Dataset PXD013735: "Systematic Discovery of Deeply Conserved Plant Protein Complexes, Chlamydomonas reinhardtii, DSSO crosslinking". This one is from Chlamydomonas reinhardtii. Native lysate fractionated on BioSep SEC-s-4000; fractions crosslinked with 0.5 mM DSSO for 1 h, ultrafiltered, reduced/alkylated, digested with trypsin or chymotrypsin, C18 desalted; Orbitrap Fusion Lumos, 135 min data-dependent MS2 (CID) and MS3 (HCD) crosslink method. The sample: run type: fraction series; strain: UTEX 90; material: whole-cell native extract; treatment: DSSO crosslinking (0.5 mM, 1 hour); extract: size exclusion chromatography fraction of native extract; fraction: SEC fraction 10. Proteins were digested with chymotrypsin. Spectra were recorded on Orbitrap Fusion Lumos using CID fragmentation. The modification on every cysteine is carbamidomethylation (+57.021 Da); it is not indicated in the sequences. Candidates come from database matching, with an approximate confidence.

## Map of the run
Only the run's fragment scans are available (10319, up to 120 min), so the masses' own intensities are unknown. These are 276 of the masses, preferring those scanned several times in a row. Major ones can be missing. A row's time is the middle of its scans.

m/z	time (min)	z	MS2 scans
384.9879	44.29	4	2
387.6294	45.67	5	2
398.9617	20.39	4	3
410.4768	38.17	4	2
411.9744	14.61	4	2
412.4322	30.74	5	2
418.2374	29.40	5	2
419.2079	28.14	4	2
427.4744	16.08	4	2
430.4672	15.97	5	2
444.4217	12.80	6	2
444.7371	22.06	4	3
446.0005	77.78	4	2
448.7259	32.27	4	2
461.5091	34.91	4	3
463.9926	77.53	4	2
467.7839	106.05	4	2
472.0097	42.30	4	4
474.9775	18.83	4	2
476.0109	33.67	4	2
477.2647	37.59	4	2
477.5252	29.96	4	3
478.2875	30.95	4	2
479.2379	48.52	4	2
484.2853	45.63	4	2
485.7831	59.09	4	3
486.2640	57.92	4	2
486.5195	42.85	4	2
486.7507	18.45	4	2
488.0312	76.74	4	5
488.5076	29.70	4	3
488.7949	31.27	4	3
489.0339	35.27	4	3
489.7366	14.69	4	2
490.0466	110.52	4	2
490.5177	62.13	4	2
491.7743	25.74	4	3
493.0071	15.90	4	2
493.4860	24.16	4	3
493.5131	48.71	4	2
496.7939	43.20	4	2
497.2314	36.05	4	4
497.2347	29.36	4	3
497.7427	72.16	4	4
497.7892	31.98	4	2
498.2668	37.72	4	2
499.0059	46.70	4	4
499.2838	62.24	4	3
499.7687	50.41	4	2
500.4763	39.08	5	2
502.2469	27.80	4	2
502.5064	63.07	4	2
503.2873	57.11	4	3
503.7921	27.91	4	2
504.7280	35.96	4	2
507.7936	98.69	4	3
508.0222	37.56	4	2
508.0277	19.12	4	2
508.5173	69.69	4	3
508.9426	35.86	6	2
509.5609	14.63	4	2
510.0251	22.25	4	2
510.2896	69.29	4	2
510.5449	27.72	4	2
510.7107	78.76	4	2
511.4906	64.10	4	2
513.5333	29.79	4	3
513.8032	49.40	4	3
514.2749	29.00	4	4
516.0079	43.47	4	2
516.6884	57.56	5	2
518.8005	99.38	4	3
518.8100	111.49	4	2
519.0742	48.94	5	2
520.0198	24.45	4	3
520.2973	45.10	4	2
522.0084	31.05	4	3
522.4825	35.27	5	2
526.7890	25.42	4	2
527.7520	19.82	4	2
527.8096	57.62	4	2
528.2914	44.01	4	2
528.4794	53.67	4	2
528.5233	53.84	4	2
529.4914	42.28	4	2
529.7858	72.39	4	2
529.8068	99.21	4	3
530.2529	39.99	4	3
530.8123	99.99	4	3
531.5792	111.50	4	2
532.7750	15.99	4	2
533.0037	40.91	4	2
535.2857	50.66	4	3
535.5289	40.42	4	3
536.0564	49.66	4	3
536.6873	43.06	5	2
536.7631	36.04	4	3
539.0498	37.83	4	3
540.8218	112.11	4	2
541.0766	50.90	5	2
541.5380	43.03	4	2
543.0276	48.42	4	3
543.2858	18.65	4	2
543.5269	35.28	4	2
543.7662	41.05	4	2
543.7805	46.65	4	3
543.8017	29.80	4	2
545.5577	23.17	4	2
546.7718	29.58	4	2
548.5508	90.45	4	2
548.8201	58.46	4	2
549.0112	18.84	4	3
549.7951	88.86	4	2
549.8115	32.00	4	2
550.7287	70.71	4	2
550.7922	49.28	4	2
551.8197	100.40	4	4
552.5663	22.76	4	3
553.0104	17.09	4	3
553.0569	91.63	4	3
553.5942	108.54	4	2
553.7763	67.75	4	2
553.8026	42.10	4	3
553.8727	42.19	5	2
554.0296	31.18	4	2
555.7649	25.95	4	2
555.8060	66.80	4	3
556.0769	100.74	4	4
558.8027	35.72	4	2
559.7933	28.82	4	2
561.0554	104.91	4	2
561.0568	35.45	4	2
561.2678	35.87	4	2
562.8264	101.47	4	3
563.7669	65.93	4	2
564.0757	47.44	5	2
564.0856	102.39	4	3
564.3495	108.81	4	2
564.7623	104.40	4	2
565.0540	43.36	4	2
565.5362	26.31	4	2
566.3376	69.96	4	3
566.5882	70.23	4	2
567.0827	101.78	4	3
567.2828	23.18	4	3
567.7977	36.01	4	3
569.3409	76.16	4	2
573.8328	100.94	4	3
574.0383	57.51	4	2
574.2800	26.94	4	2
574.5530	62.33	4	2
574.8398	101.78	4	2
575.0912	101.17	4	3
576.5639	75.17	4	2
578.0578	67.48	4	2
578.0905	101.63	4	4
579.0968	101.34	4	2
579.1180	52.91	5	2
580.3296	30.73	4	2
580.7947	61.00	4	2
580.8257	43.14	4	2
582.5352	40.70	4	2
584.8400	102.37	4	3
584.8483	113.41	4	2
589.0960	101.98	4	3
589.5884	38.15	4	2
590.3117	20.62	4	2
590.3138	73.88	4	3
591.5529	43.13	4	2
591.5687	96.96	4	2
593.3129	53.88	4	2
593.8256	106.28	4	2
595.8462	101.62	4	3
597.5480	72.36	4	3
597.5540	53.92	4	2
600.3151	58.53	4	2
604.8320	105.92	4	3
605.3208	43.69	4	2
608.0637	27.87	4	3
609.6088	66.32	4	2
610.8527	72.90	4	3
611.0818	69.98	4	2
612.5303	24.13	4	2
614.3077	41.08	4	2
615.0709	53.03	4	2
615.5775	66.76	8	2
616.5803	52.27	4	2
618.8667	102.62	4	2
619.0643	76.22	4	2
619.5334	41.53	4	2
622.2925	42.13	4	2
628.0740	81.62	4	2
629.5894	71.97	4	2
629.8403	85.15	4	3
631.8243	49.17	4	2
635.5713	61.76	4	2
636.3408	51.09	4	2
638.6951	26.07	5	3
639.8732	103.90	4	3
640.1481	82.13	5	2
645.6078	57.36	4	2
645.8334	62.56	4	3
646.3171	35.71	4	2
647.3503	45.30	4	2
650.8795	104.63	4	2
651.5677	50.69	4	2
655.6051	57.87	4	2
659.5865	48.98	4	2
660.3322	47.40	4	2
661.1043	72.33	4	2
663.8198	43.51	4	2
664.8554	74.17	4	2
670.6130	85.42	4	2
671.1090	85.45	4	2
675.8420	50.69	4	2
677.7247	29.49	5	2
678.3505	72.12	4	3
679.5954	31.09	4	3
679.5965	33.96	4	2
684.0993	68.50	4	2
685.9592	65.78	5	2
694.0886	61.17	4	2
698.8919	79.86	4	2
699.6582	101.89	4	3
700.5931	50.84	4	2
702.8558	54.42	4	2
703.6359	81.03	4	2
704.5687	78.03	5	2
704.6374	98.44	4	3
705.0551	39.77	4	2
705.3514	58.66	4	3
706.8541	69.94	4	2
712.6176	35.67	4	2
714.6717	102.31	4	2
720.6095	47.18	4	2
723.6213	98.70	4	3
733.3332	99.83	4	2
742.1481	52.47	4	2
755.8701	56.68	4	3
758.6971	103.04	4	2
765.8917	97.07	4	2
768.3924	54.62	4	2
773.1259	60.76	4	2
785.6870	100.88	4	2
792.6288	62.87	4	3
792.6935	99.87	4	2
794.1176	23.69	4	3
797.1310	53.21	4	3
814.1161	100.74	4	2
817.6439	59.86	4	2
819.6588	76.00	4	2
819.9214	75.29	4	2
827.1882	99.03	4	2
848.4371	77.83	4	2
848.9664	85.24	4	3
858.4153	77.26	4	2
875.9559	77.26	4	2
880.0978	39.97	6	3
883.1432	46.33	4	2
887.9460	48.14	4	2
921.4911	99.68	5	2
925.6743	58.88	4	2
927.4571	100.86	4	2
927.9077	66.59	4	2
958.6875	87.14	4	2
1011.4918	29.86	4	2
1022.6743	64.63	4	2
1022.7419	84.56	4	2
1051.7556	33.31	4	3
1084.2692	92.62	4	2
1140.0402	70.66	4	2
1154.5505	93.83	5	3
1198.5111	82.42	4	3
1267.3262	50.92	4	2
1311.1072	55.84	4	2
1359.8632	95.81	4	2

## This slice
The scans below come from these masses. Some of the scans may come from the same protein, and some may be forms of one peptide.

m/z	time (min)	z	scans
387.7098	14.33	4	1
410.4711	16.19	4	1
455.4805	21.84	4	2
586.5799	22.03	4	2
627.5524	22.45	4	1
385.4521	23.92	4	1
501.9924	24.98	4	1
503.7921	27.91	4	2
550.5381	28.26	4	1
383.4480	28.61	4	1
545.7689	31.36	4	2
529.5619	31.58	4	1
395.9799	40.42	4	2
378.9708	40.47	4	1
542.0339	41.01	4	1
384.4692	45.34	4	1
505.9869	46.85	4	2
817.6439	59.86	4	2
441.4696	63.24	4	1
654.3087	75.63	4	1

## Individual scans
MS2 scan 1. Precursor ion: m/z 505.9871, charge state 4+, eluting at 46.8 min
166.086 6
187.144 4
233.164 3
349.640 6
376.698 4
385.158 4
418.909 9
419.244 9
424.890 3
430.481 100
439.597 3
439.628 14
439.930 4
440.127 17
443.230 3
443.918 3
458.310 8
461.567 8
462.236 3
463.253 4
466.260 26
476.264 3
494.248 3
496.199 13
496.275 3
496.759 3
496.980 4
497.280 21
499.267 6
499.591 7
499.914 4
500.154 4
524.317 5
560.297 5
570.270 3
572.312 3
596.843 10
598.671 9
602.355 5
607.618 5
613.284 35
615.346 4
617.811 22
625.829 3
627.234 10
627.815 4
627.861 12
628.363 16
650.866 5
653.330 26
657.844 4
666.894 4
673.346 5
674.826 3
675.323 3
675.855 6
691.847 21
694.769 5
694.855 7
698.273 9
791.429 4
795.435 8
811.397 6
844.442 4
Top candidate: EDERDAADAVRGRDGIEF
Confidence: 0.60
Competing matches: -
Source protein: RRM domain-containing protein (CHLRE_01g026450v5, A8HQ72), if the peptide is right
Peak labels: 653.33 is y12^2+, 617.81 is y11^2+, 627.23 is b5-H2O, 698.27 is b6-H2O, 349.64 is b6-H2O^2+, 166.09 is y1, 560.30 is y10^2+, 385.16 is b7-H2O^2+

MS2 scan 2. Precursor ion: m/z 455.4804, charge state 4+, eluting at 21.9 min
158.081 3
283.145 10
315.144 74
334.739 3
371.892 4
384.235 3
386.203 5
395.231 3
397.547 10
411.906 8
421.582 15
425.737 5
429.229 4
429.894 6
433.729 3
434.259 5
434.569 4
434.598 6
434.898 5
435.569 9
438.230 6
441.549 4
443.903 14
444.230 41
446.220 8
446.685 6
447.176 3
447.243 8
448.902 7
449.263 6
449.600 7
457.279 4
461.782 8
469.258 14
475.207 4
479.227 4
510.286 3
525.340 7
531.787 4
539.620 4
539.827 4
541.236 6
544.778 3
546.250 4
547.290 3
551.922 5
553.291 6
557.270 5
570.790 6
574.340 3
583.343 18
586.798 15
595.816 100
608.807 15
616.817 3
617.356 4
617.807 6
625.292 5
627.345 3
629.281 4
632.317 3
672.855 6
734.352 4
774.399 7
Top candidate: NRGM[+15.9949]PGPGERIATGRSF
Confidence: 0.60
Competing matches: -
Source protein: Peptidase C1A papain C-terminal domain-containing protein (CHLRE_01g010832v5, A0A2K3E5G0), if the peptide is right
Peak labels: 595.82 is y11^2+, 315.14 is b6^2+, 397.55 is y11^3+, 448.90 is y13^3+, 672.86 is y13^2+, 617.81 is b12-H2O^2+, 629.28 is b6, 475.21 is b4, 547.29 is y10^2+

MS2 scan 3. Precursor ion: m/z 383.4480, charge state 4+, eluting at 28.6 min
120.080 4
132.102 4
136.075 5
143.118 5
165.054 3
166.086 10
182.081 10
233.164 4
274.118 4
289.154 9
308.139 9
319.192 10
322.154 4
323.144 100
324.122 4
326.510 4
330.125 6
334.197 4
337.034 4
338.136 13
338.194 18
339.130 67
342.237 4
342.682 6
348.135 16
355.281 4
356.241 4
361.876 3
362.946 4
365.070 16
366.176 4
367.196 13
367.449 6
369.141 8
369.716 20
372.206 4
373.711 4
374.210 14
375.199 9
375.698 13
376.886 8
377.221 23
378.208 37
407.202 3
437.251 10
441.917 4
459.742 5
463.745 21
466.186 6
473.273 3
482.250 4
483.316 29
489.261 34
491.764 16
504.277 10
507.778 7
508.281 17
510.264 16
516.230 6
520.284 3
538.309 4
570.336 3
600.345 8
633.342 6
Top candidate: SM[+15.9949]KEILEAHRGPF
Confidence: 0.90
Competing matches: -
Source protein: Photosystem I P700 chlorophyll a apoprotein A1 (psaA, P12154)
Peak labels: 463.75 is y8^2+, 166.09 is y1, 367.45 is p-CH4SO^4+, 342.68 is y6^2+, 120.08 is immonium F, 407.20 is y7^2+, 520.28 is y9^2+

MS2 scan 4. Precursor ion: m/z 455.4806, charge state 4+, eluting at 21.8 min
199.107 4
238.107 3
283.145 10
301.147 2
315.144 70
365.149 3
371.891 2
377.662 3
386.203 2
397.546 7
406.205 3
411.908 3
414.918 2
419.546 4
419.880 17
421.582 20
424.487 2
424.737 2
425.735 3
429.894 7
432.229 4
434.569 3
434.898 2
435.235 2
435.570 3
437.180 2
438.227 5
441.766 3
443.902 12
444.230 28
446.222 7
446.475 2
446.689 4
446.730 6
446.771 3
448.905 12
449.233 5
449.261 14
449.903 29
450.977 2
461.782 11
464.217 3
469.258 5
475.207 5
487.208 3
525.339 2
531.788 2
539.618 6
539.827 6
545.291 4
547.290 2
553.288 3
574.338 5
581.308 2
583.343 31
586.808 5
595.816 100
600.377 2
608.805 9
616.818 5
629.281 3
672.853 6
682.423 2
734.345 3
Top candidate: NRGM[+15.9949]PGPGERIATGRSF
Confidence: 0.60
Competing matches: -
Source protein: Peptidase C1A papain C-terminal domain-containing protein (CHLRE_01g010832v5, A0A2K3E5G0), if the peptide is right
Peak labels: 595.82 is y11^2+, 315.14 is b6^2+, 448.91 is y13^3+, 397.55 is y11^3+, 672.85 is y13^2+, 475.21 is b4, 586.81 is y11-H2O^2+, 238.11 is b4^2+, 629.28 is b6, 450.98 is p-H2O^4+, 547.29 is y10^2+

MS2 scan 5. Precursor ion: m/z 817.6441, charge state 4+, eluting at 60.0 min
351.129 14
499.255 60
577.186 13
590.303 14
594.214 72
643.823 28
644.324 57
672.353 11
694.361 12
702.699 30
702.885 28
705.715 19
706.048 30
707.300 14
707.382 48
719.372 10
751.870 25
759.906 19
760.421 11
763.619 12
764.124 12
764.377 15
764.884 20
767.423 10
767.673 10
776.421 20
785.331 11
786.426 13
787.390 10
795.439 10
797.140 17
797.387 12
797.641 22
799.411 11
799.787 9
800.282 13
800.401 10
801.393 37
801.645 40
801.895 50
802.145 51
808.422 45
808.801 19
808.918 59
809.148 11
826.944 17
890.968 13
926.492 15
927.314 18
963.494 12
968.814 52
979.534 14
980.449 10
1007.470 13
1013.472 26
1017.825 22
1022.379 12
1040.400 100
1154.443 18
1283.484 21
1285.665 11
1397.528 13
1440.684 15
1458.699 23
Top candidate: TNM[+15.9949]PADHFQEVEAQTFPGREHSEGVKVPL picked at isotope +1
Confidence: 0.90
Competing matches: -
Source protein: glutamine--tRNA ligase (CHLRE_14g614900v5, A0A2K3CXL9)
Peak labels: 968.81 is y26^3+, 802.15 is p-CH4SO^4+ iso3, 801.90 is p-CH4SO^4+ iso2, 801.65 is p-CH4SO^4+ iso1, 801.39 is p-CH4SO^4+, 702.89 is y13^2+, 1013.47 is b27^3+, 1017.83 is y27^3+, 776.42 is y14^2+, 826.94 is y15^2+, 926.49 is y17^2+, 890.97 is y16^2+, 694.36 is y13-NH3^2+, 763.62 is y27^4+, 767.42 is y14-H2O^2+

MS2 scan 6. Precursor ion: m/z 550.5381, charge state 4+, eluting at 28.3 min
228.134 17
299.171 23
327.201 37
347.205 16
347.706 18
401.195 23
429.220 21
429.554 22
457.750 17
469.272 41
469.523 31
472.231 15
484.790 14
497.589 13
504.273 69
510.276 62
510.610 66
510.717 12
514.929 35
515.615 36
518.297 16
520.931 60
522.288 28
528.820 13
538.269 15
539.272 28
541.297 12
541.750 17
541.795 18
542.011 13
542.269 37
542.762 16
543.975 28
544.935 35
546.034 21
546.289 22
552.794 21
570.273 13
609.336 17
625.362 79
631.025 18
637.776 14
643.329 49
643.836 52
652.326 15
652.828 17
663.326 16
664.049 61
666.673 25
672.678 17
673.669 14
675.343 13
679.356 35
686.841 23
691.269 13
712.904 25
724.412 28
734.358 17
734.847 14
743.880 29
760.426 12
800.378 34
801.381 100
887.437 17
Top candidate: AINKTDLASPETQEQERRL
Confidence: 0.25
Competing matches: -
Source protein: PB1 domain-containing protein (CHLRE_10g430501v5, A0A2K3D9U2), if the peptide is right
Peak labels: 686.84 is y11^2+, 299.17 is b3, 429.55 is y10^3+ iso1, 546.29 is p-H2O^4+ iso1, 429.22 is y10^3+, 546.03 is p-H2O^4+, 457.75 is b9^2+

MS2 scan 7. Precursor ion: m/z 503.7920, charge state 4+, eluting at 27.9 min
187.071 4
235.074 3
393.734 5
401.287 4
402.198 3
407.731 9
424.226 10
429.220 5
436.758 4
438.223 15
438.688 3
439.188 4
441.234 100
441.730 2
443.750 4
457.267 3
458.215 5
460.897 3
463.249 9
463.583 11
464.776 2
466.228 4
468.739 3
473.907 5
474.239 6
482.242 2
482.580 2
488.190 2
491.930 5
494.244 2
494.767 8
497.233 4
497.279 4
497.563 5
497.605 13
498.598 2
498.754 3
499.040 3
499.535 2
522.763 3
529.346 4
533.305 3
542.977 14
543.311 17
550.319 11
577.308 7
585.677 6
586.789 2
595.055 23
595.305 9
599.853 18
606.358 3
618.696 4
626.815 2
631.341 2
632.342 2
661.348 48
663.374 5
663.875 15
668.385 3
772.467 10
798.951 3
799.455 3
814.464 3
Top candidate: SAVKPPPHVSARGVAAAVAAR
Confidence: 0.75
Competing matches: -
Source protein: Uncharacterized protein (CHLRE_09g417200v5, A8J538), if the peptide is right
Peak labels: 599.85 is y13^2+, 543.31 is y17^3+ iso1, 542.98 is y17^3+, 550.32 is y12^2+, 407.73 is b8^2+, 585.68 is y18^3+, 618.70 is y19^3+, 799.46 is b17^2+ iso1, 814.46 is b8, 668.39 is y14^2+, 798.95 is b17^2+, 457.27 is b9^2+, 499.54 is p-NH3^4+

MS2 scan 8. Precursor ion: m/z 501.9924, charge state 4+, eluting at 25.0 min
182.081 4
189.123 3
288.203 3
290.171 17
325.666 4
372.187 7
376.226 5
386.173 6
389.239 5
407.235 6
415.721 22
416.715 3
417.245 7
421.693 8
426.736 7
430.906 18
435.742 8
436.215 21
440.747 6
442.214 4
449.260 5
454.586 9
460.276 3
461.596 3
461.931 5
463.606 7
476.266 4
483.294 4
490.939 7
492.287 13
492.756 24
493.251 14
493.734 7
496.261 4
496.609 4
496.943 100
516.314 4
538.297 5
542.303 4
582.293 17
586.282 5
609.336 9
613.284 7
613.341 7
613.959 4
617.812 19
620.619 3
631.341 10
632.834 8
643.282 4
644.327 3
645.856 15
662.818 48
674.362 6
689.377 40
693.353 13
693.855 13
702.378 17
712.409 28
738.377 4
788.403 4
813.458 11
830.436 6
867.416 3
Top candidate: HYVEGGQAGNREDKINAF
Confidence: 0.60
Competing matches: -
Source protein: 60S ribosomal protein L7 (CHLRE_12g537800v5, A0A2K3D598), if the peptide is right
Peak labels: 617.81 is y11^2+, 582.29 is y10^2+, 421.69 is b8^2+, 386.17 is b7^2+, 643.28 is b6, 613.96 is b17^3+

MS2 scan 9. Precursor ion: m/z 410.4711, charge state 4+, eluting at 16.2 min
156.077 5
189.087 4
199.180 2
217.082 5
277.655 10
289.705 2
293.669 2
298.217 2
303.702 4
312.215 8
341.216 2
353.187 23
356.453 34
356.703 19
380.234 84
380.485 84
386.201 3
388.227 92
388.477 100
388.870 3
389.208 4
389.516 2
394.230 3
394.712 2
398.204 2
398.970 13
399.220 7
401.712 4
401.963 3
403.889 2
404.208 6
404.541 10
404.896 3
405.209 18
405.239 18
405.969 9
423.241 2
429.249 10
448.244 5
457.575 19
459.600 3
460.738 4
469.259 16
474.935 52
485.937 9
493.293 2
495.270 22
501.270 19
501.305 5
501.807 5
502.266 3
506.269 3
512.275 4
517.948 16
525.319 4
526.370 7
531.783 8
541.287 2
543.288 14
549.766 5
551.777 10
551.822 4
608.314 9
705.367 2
Top candidate: SEARGIVRTDRELH
Confidence: 0.99
Competing matches: -
Source protein: Mitochondrial ribosomal protein L17 (CHLRE_03g181350v5, A0A2K3DXS2)
Peak labels: 474.94 is y12^3+, 356.45 is y12^4+, 495.27 is b13^3+, 356.70 is y12^4+ iso1, 457.58 is b12^3+, 517.95 is y13^3+, 543.29 is b10^2+, 277.66 is y4^2+, 405.97 is p-H2O^4+, 399.22 is y10^3+, 217.08 is b2, 156.08 is y1, 189.09 is a2, 398.20 is y3

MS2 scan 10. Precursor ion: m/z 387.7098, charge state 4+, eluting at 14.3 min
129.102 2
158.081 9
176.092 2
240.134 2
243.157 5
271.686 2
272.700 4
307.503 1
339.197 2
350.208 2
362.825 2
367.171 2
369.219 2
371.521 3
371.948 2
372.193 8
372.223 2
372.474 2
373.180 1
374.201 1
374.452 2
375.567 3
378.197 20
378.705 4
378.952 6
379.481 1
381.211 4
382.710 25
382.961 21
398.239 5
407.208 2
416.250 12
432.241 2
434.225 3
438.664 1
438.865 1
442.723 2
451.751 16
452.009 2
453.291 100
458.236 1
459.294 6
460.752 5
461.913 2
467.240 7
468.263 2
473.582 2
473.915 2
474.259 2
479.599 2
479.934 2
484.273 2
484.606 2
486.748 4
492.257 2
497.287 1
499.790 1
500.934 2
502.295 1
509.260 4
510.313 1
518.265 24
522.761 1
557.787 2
Top candidate: KLSSPN[+0.9840]GGM[+15.9949]DKKRL
Confidence: 0.98
Competing matches: -
Source protein: 60S ribosomal protein L7 (CHLRE_12g537800v5, A0A2K3D598)
Peak labels: 518.27 is y9^2+, 378.20 is y10^3+, 451.75 is y8-H2O^2+, 416.25 is b4, 460.75 is y8^2+, 398.24 is b4-H2O, 272.70 is y4^2+, 509.26 is y9-H2O^2+, 372.22 is int(DKK), 557.79 is y10-H2O^2+, 473.92 is y13^3+, 407.21 is y11^3+, 432.24 is y7^2+, 307.50 is y8^3+

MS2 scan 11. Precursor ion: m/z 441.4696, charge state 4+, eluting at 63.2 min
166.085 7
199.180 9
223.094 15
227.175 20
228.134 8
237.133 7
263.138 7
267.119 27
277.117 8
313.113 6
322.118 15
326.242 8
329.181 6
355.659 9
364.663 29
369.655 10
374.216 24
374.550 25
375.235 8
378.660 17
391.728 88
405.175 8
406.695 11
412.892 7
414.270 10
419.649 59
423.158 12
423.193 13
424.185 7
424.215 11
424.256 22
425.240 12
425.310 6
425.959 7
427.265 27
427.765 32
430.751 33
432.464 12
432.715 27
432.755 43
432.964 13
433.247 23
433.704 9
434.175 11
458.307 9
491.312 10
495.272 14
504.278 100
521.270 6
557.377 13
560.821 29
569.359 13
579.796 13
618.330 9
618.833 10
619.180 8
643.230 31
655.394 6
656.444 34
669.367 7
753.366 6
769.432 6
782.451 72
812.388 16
Top candidate: DSHTSDLEEISRKVF
Confidence: 0.90
Competing matches: -
Source protein: Photosystem I P700 chlorophyll a apoprotein A1 (psaA, P12154)
Peak labels: 504.28 is y8^2+, 430.75 is y7-H2O^2+, 643.23 is b6, 560.82 is y9^2+, 374.55 is y9^3+ iso1, 374.22 is y9^3+, 378.66 is b7^2+, 322.12 is b6^2+, 495.27 is y8-H2O^2+, 423.16 is b4-H2O, 434.18 is b8-H2O^2+, 369.66 is b7-H2O^2+, 618.83 is y10^2+ iso1, 618.33 is y10^2+, 375.24 is y6^2+, 166.09 is y1, 313.11 is b6-H2O^2+

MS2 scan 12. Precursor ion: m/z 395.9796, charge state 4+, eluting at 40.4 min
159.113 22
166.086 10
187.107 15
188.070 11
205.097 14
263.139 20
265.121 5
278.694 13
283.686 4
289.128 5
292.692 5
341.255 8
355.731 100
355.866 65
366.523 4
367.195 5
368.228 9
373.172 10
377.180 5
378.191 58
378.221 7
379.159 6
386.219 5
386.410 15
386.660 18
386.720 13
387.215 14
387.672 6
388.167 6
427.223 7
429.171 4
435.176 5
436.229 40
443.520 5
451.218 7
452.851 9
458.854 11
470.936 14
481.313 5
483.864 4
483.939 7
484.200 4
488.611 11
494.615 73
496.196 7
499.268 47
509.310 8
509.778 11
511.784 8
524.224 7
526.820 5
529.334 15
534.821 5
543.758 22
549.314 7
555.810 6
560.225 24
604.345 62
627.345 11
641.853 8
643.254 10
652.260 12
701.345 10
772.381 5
Top candidate: VAKATLGDDTKLVHL
Confidence: 0.95
Competing matches: -
Source protein: PB1 domain-containing protein (CHLRE_10g430501v5, A0A2K3D9U2)
Peak labels: 355.73 is y6^2+, 494.62 is y14^3+, 499.27 is y9^2+, 436.23 is b9^2+, 470.94 is y13^3+, 368.23 is y3, 641.85 is y12^2+, 341.26 is int(KLV), 483.94 is b14^3+, 427.22 is b9-H2O^2+, 555.81 is y10^2+, 481.31 is y4, 292.69 is b6^2+, 283.69 is b6-H2O^2+

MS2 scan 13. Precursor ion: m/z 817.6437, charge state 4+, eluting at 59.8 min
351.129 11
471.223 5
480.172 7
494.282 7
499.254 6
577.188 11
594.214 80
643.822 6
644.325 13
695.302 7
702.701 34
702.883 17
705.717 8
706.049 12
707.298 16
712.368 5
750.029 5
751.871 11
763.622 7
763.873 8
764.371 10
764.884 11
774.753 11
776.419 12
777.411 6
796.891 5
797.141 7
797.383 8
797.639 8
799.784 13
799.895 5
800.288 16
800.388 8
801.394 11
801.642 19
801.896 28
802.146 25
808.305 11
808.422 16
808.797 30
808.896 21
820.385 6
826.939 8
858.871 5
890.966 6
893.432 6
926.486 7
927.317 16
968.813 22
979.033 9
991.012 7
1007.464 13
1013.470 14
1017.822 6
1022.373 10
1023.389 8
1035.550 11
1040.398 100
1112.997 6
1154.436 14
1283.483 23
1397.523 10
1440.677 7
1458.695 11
Top candidate: TNM[+15.9949]PADHFQEVEAQTFPGREHSEGVKVPL picked at isotope +1
Confidence: 0.90
Competing matches: -
Source protein: glutamine--tRNA ligase (CHLRE_14g614900v5, A0A2K3CXL9)
Peak labels: 801.90 is p-CH4SO^4+ iso2, 802.15 is p-CH4SO^4+ iso3, 968.81 is y26^3+, 801.64 is p-CH4SO^4+ iso1, 702.88 is y13^2+, 1013.47 is b27^3+, 776.42 is y14^2+, 801.39 is p-CH4SO^4+, 826.94 is y15^2+, 763.87 is y27^4+ iso1, 991.01 is y18^2+, 763.62 is y27^4+, 926.49 is y17^2+, 890.97 is y16^2+, 1017.82 is y27^3+

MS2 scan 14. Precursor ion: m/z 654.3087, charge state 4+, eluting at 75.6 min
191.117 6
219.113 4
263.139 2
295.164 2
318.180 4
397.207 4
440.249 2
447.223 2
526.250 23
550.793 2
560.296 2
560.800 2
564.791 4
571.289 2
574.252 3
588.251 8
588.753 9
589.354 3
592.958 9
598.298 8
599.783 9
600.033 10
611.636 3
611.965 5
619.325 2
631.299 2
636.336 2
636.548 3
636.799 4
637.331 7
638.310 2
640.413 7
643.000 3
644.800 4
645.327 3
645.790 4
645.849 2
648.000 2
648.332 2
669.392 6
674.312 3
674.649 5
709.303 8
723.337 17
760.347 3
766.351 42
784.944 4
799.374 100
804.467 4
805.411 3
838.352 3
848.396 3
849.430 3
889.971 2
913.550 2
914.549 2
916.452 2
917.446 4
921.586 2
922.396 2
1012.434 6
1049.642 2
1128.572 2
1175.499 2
Top candidate: AFVEFEDERDAADAVRGRDGIEF
Confidence: 0.90
Competing matches: -
Source protein: RRM domain-containing protein (CHLRE_01g026450v5, A8HQ72)
Peak labels: 799.37 is y21^3+, 766.35 is y20^3+, 723.34 is b6, 600.03 is y21^4+ iso1, 599.78 is y21^4+, 592.96 is y16^3+, 191.12 is a2, 674.65 is y18^3+ iso1, 636.80 is y22^4+ iso1, 219.11 is b2, 318.18 is b3, 674.31 is y18^3+, 636.55 is y22^4+, 848.40 is y22^3+, 838.35 is b7, 447.22 is b4, 631.30 is y17^3+, 560.80 is y10^2+ iso1, 560.30 is y10^2+

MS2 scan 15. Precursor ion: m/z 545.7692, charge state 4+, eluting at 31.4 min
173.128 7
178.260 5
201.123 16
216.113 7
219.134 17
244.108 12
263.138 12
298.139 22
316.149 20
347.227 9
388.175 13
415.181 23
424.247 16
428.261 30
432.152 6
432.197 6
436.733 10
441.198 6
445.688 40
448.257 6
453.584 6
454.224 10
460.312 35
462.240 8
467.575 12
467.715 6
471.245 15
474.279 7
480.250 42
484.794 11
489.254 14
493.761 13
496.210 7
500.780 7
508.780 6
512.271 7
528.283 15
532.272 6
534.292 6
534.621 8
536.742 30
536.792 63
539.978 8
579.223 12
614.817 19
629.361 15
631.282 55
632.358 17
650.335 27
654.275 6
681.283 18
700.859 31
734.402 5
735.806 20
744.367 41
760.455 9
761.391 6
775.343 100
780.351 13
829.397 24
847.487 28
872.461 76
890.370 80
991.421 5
Top candidate: HALDEDVTAEEDPRDKARL
Confidence: 0.90
Competing matches: -
Peak labels: 700.86 is y12^2+, 428.26 is y7^2+, 650.34 is y11^2+, 614.82 is y10^2+, 681.28 is b6, 780.35 is b7, 467.58 is y12^3+, 654.28 is b12-H2O^2+, 432.20 is b8-H2O^2+, 467.72 is b9-H2O^2+

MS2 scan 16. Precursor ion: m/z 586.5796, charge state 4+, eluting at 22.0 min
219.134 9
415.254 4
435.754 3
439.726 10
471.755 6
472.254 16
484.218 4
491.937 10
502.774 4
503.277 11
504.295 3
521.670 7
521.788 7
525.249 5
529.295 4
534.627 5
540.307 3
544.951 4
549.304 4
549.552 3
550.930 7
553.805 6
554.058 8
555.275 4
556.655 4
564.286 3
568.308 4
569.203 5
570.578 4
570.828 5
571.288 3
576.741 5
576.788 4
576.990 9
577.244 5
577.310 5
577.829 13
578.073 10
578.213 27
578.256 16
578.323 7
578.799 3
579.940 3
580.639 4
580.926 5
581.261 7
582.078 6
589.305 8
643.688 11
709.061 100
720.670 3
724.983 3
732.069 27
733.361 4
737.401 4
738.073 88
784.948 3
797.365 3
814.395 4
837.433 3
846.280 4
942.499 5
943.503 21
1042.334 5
Top candidate: VQQPRQRPQQVQQQKAPVSL
Confidence: 0.45
Competing matches: -
Source protein: Uncharacterized protein (CHLRE_07g344900v5, A0A2K3DKV6), if the peptide is right
Peak labels: 709.06 is b18^3+, 738.07 is b19^3+, 643.69 is b16^3+, 491.94 is b12^3+, 219.13 is y2, 582.08 is p-H2O^4+, 577.31 is b14^3+, 534.63 is b13^3+, 737.40 is b6, 415.25 is y4, 435.75 is y8^2+

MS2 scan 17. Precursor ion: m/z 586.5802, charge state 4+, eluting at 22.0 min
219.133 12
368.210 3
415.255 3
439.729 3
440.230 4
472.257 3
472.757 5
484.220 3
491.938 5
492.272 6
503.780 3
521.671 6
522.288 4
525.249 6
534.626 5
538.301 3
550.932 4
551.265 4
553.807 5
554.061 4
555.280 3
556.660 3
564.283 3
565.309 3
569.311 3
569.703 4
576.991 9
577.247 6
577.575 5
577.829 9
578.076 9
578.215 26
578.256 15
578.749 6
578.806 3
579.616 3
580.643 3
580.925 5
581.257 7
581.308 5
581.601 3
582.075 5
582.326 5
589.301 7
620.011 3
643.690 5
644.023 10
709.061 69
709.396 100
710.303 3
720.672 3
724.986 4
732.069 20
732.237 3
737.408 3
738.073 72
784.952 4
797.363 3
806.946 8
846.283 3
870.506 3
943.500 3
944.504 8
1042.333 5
Top candidate: VQQPRQRPQQVQQQKAPVSL
Confidence: 0.50
Competing matches: -
Source protein: Uncharacterized protein (CHLRE_07g344900v5, A0A2K3DKV6), if the peptide is right
Peak labels: 709.40 is b18^3+ iso1, 738.07 is b19^3+, 709.06 is b18^3+, 219.13 is y2, 644.02 is b16^3+ iso1, 492.27 is b12^3+ iso1, 491.94 is b12^3+, 534.63 is b13^3+, 581.31 is int(PQQVQ), 582.08 is p-H2O^4+, 643.69 is b16^3+, 582.33 is p-NH3^4+, 870.51 is y8, 737.41 is b6, 620.01 is b15^3+, 415.26 is y4

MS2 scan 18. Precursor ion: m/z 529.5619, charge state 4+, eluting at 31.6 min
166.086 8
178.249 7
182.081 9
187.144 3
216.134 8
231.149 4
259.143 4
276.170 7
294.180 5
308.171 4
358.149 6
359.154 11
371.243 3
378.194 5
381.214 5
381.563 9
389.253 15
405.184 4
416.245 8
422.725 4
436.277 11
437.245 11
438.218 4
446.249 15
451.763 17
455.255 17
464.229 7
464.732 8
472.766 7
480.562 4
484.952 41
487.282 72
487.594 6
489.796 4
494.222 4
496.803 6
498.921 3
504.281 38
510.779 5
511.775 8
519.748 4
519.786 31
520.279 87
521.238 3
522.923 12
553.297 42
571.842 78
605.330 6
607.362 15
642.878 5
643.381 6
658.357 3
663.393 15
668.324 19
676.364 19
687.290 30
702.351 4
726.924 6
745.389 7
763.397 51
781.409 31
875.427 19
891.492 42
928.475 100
Top candidate: RLPAPGAPAAAPPPAPAPARRL
Confidence: 0.60
Competing matches: -
Source protein: Endonuclease/exonuclease/phosphatase domain-containing protein (CHLRE_09g401145v5, A0A2K3DEZ7), if the peptide is right
Peak labels: 571.84 is y11^2+, 487.28 is b11^2+, 484.95 is y15^3+, 451.76 is b10^2+, 607.36 is y12^2+, 663.39 is b7, 381.56 is y11^3+, 416.25 is b9^2+, 726.92 is y15^2+, 643.38 is y13^2+ iso1, 642.88 is y13^2+

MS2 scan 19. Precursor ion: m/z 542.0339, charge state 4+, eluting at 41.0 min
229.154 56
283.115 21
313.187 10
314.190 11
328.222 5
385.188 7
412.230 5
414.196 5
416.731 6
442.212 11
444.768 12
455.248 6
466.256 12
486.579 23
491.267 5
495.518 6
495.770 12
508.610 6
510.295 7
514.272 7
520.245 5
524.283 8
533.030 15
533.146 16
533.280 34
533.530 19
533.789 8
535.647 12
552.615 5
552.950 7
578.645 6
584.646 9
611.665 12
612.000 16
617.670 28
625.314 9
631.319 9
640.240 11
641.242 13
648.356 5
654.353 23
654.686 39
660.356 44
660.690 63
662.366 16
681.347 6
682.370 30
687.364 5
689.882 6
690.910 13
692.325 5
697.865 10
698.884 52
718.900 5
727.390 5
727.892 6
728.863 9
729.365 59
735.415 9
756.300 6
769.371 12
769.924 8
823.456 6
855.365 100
Top candidate: DAQVVEGKVRNVTGSDIKSY
Confidence: 0.90
Competing matches: -
Source protein: Rhodanese domain-containing protein (CHLRE_13g602650v5, A0A2K3D1A1)
Peak labels: 660.69 is y18^3+ iso1, 698.88 is b13^2+, 660.36 is y18^3+, 617.67 is y17^3+, 495.77 is y18^4+ iso1, 769.37 is y7, 466.26 is b13^3+, 584.65 is y16^3+, 625.31 is y5, 510.30 is y4, 385.19 is y7^2+, 514.27 is b15^3+, 552.95 is b16^3+ iso1, 495.52 is y18^4+, 727.89 is b14^2+ iso1, 508.61 is y14^3+, 727.39 is b14^2+, 552.62 is b16^3+, 414.20 is b4, 648.36 is b12^2+

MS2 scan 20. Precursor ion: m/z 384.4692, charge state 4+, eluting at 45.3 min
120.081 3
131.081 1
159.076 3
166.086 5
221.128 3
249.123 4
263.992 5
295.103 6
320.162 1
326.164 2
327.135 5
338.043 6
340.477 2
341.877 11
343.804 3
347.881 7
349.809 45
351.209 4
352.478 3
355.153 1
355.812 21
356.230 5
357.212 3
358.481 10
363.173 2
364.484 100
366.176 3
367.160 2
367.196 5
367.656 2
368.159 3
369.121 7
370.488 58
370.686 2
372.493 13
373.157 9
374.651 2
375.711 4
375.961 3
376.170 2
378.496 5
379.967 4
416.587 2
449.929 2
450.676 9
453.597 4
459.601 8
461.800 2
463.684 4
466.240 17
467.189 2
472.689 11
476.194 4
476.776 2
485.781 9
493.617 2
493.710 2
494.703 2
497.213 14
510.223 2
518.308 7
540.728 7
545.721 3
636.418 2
Top candidate: GTEAKLKELVQRY
Confidence: 0.85
Competing matches: -
Source protein: Heat shock protein 90B (HSP90B, A0A220IUF1)
Peak labels: 466.24 is y3, 485.78 is b9^2+, 459.60 is y11^3+, 379.97 is p-H2O^4+, 357.21 is b10^3+, 159.08 is b2, 416.59 is y10^3+, 476.78 is b9-H2O^2+, 131.08 is a2

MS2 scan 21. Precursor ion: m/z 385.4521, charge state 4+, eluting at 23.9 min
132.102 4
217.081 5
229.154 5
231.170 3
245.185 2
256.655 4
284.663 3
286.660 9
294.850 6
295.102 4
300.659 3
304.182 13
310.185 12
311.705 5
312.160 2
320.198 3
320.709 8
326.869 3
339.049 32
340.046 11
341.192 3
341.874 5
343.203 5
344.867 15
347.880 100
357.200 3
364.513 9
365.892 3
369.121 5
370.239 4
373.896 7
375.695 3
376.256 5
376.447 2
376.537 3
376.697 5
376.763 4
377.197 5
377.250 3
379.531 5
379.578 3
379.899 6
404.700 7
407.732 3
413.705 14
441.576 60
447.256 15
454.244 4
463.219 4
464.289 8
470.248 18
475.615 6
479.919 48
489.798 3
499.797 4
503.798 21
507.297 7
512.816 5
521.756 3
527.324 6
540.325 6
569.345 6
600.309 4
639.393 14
Top candidate: TDNRIIEENLGKH
Confidence: 0.98
Competing matches: -
Source protein: 60S ribosomal protein L7 (CHLRE_12g537800v5, A0A2K3D598)
Peak labels: 441.58 is y11^3+, 479.92 is y12^3+, 470.25 is y8^2+, 413.71 is y7^2+, 404.70 is y7-H2O^2+, 217.08 is b2, 600.31 is b5, 357.20 is b6^2+, 300.66 is b5^2+, 341.19 is y3, 284.66 is y5^2+

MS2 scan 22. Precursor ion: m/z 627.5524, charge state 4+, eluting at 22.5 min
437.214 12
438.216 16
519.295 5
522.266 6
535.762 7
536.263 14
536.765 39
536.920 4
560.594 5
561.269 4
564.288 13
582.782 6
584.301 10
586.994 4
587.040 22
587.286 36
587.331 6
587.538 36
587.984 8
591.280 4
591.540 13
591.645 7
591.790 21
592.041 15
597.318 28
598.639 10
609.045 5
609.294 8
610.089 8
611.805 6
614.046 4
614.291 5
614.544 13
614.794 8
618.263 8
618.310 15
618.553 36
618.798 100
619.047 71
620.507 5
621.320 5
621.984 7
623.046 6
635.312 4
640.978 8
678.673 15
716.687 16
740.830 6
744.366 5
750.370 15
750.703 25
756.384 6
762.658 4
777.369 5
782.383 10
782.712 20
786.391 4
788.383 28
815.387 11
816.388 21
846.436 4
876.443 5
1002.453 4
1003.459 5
Top candidate: GSNTNLQLAKGTDEDDETVPKKM[+15.9949]
Confidence: 0.75
Competing matches: -
Source protein: RCC1-like domain-containing protein (CHLRE_12g498450v5, A8JGJ7), if the peptide is right
Peak labels: 788.38 is y21^3+, 750.70 is y20^3+ iso1, 591.79 is y21^4+ iso1, 716.69 is y19^3+, 750.37 is y20^3+, 678.67 is y18^3+, 592.04 is y21^4+ iso2, 591.54 is y21^4+, 584.30 is b12-H2O^2+, 640.98 is y17^3+, 740.83 is y13^2+, 623.05 is p-H2O^4+, 560.59 is y15^3+, 519.30 is y4, 536.92 is y14^3+

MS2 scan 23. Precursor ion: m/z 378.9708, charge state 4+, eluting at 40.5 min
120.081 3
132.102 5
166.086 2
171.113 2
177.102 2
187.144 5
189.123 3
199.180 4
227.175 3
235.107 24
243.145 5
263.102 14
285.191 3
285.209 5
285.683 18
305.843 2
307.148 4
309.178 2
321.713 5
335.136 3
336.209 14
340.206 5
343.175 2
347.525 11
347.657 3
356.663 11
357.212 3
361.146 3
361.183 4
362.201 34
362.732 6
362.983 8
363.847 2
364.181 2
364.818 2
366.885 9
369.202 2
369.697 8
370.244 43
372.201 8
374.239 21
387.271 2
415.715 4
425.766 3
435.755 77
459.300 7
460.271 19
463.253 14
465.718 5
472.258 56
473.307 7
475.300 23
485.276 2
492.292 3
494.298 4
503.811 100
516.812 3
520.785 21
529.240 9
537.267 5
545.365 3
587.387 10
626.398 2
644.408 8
Top candidate: AGHQIHVSLPVNKL
Confidence: 0.95
Competing matches: -
Source protein: Photosystem I P700 chlorophyll a apoprotein A1 (psaA, P12154)
Peak labels: 472.26 is b9^2+, 520.79 is b10^2+, 374.24 is y3, 285.68 is y5^2+, 463.25 is b9-H2O^2+, 336.21 is y9^3+, 347.53 is b10^3+, 372.20 is b7^2+, 473.31 is y4, 132.10 is y1, 415.72 is b8^2+, 357.21 is y3-NH3

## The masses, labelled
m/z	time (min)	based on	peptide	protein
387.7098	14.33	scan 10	KLSSPN[+0.9840]GGM[+15.9949]DKKRL	60S ribosomal protein L7 (A0A2K3D598)
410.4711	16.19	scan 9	SEARGIVRTDRELH	Mitochondrial ribosomal protein L17 (A0A2K3DXS2)
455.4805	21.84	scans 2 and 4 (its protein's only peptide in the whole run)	NRGM[+15.9949]PGPGERIATGRSF (uncertain)	Peptidase C1A papain C-terminal domain-containing protein (A0A2K3E5G0), if the peptide is right (rests on one peptide)
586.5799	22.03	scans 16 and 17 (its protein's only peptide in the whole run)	VQQPRQRPQQVQQQKAPVSL (uncertain)	Uncharacterized protein (A0A2K3DKV6), if the peptide is right (rests on one peptide)
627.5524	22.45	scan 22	GSNTNLQLAKGTDEDDETVPKKM[+15.9949] (uncertain)	RCC1-like domain-containing protein (A8JGJ7), if the peptide is right
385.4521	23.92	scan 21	TDNRIIEENLGKH	60S ribosomal protein L7 (A0A2K3D598)
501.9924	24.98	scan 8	HYVEGGQAGNREDKINAF (uncertain)	60S ribosomal protein L7 (A0A2K3D598), if the peptide is right
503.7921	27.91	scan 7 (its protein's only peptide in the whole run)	SAVKPPPHVSARGVAAAVAAR (uncertain)	Uncharacterized protein (A8J538), if the peptide is right (rests on one peptide)
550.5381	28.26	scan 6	AINKTDLASPETQEQERRL (only a guess)	PB1 domain-containing protein (A0A2K3D9U2), if the peptide is right
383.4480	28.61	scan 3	SM[+15.9949]KEILEAHRGPF	psaA
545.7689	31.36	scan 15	HALDEDVTAEEDPRDKARL	-
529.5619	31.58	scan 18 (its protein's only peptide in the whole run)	RLPAPGAPAAAPPPAPAPARRL (uncertain)	Endonuclease/exonuclease/phosphatase domain-containing protein (A0A2K3DEZ7), if the peptide is right (rests on one peptide)
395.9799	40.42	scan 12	VAKATLGDDTKLVHL	PB1 domain-containing protein (A0A2K3D9U2)
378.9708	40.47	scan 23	AGHQIHVSLPVNKL	psaA
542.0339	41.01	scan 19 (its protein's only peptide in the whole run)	DAQVVEGKVRNVTGSDIKSY	Rhodanese domain-containing protein (A0A2K3D1A1) (rests on one peptide)
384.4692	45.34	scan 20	GTEAKLKELVQRY	HSP90B
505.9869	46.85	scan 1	EDERDAADAVRGRDGIEF (uncertain)	RRM domain-containing protein (A8HQ72), if the peptide is right
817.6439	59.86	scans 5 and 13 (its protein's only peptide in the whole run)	TNM[+15.9949]PADHFQEVEAQTFPGREHSEGVKVPL picked at isotope +1	glutamine--tRNA ligase (A0A2K3CXL9) (rests on one peptide)
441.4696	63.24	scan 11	DSHTSDLEEISRKVF	psaA
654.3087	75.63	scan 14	AFVEFEDERDAADAVRGRDGIEF	RRM domain-containing protein (A8HQ72)

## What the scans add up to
- Scans 3, 11 and 23: 3 peptides of Photosystem I P700 chlorophyll a apoprotein A1 (psaA, P12154). These scans cover residues 60-74, 214-227 and 321-333 of its 751 residues.
- Scans 10 and 21: 2 peptides of 60S ribosomal protein L7 (CHLRE_12g537800v5, A0A2K3D598). These scans cover residues 161-173 and 203-216 of its 239 residues. Scan 8 may belong here too.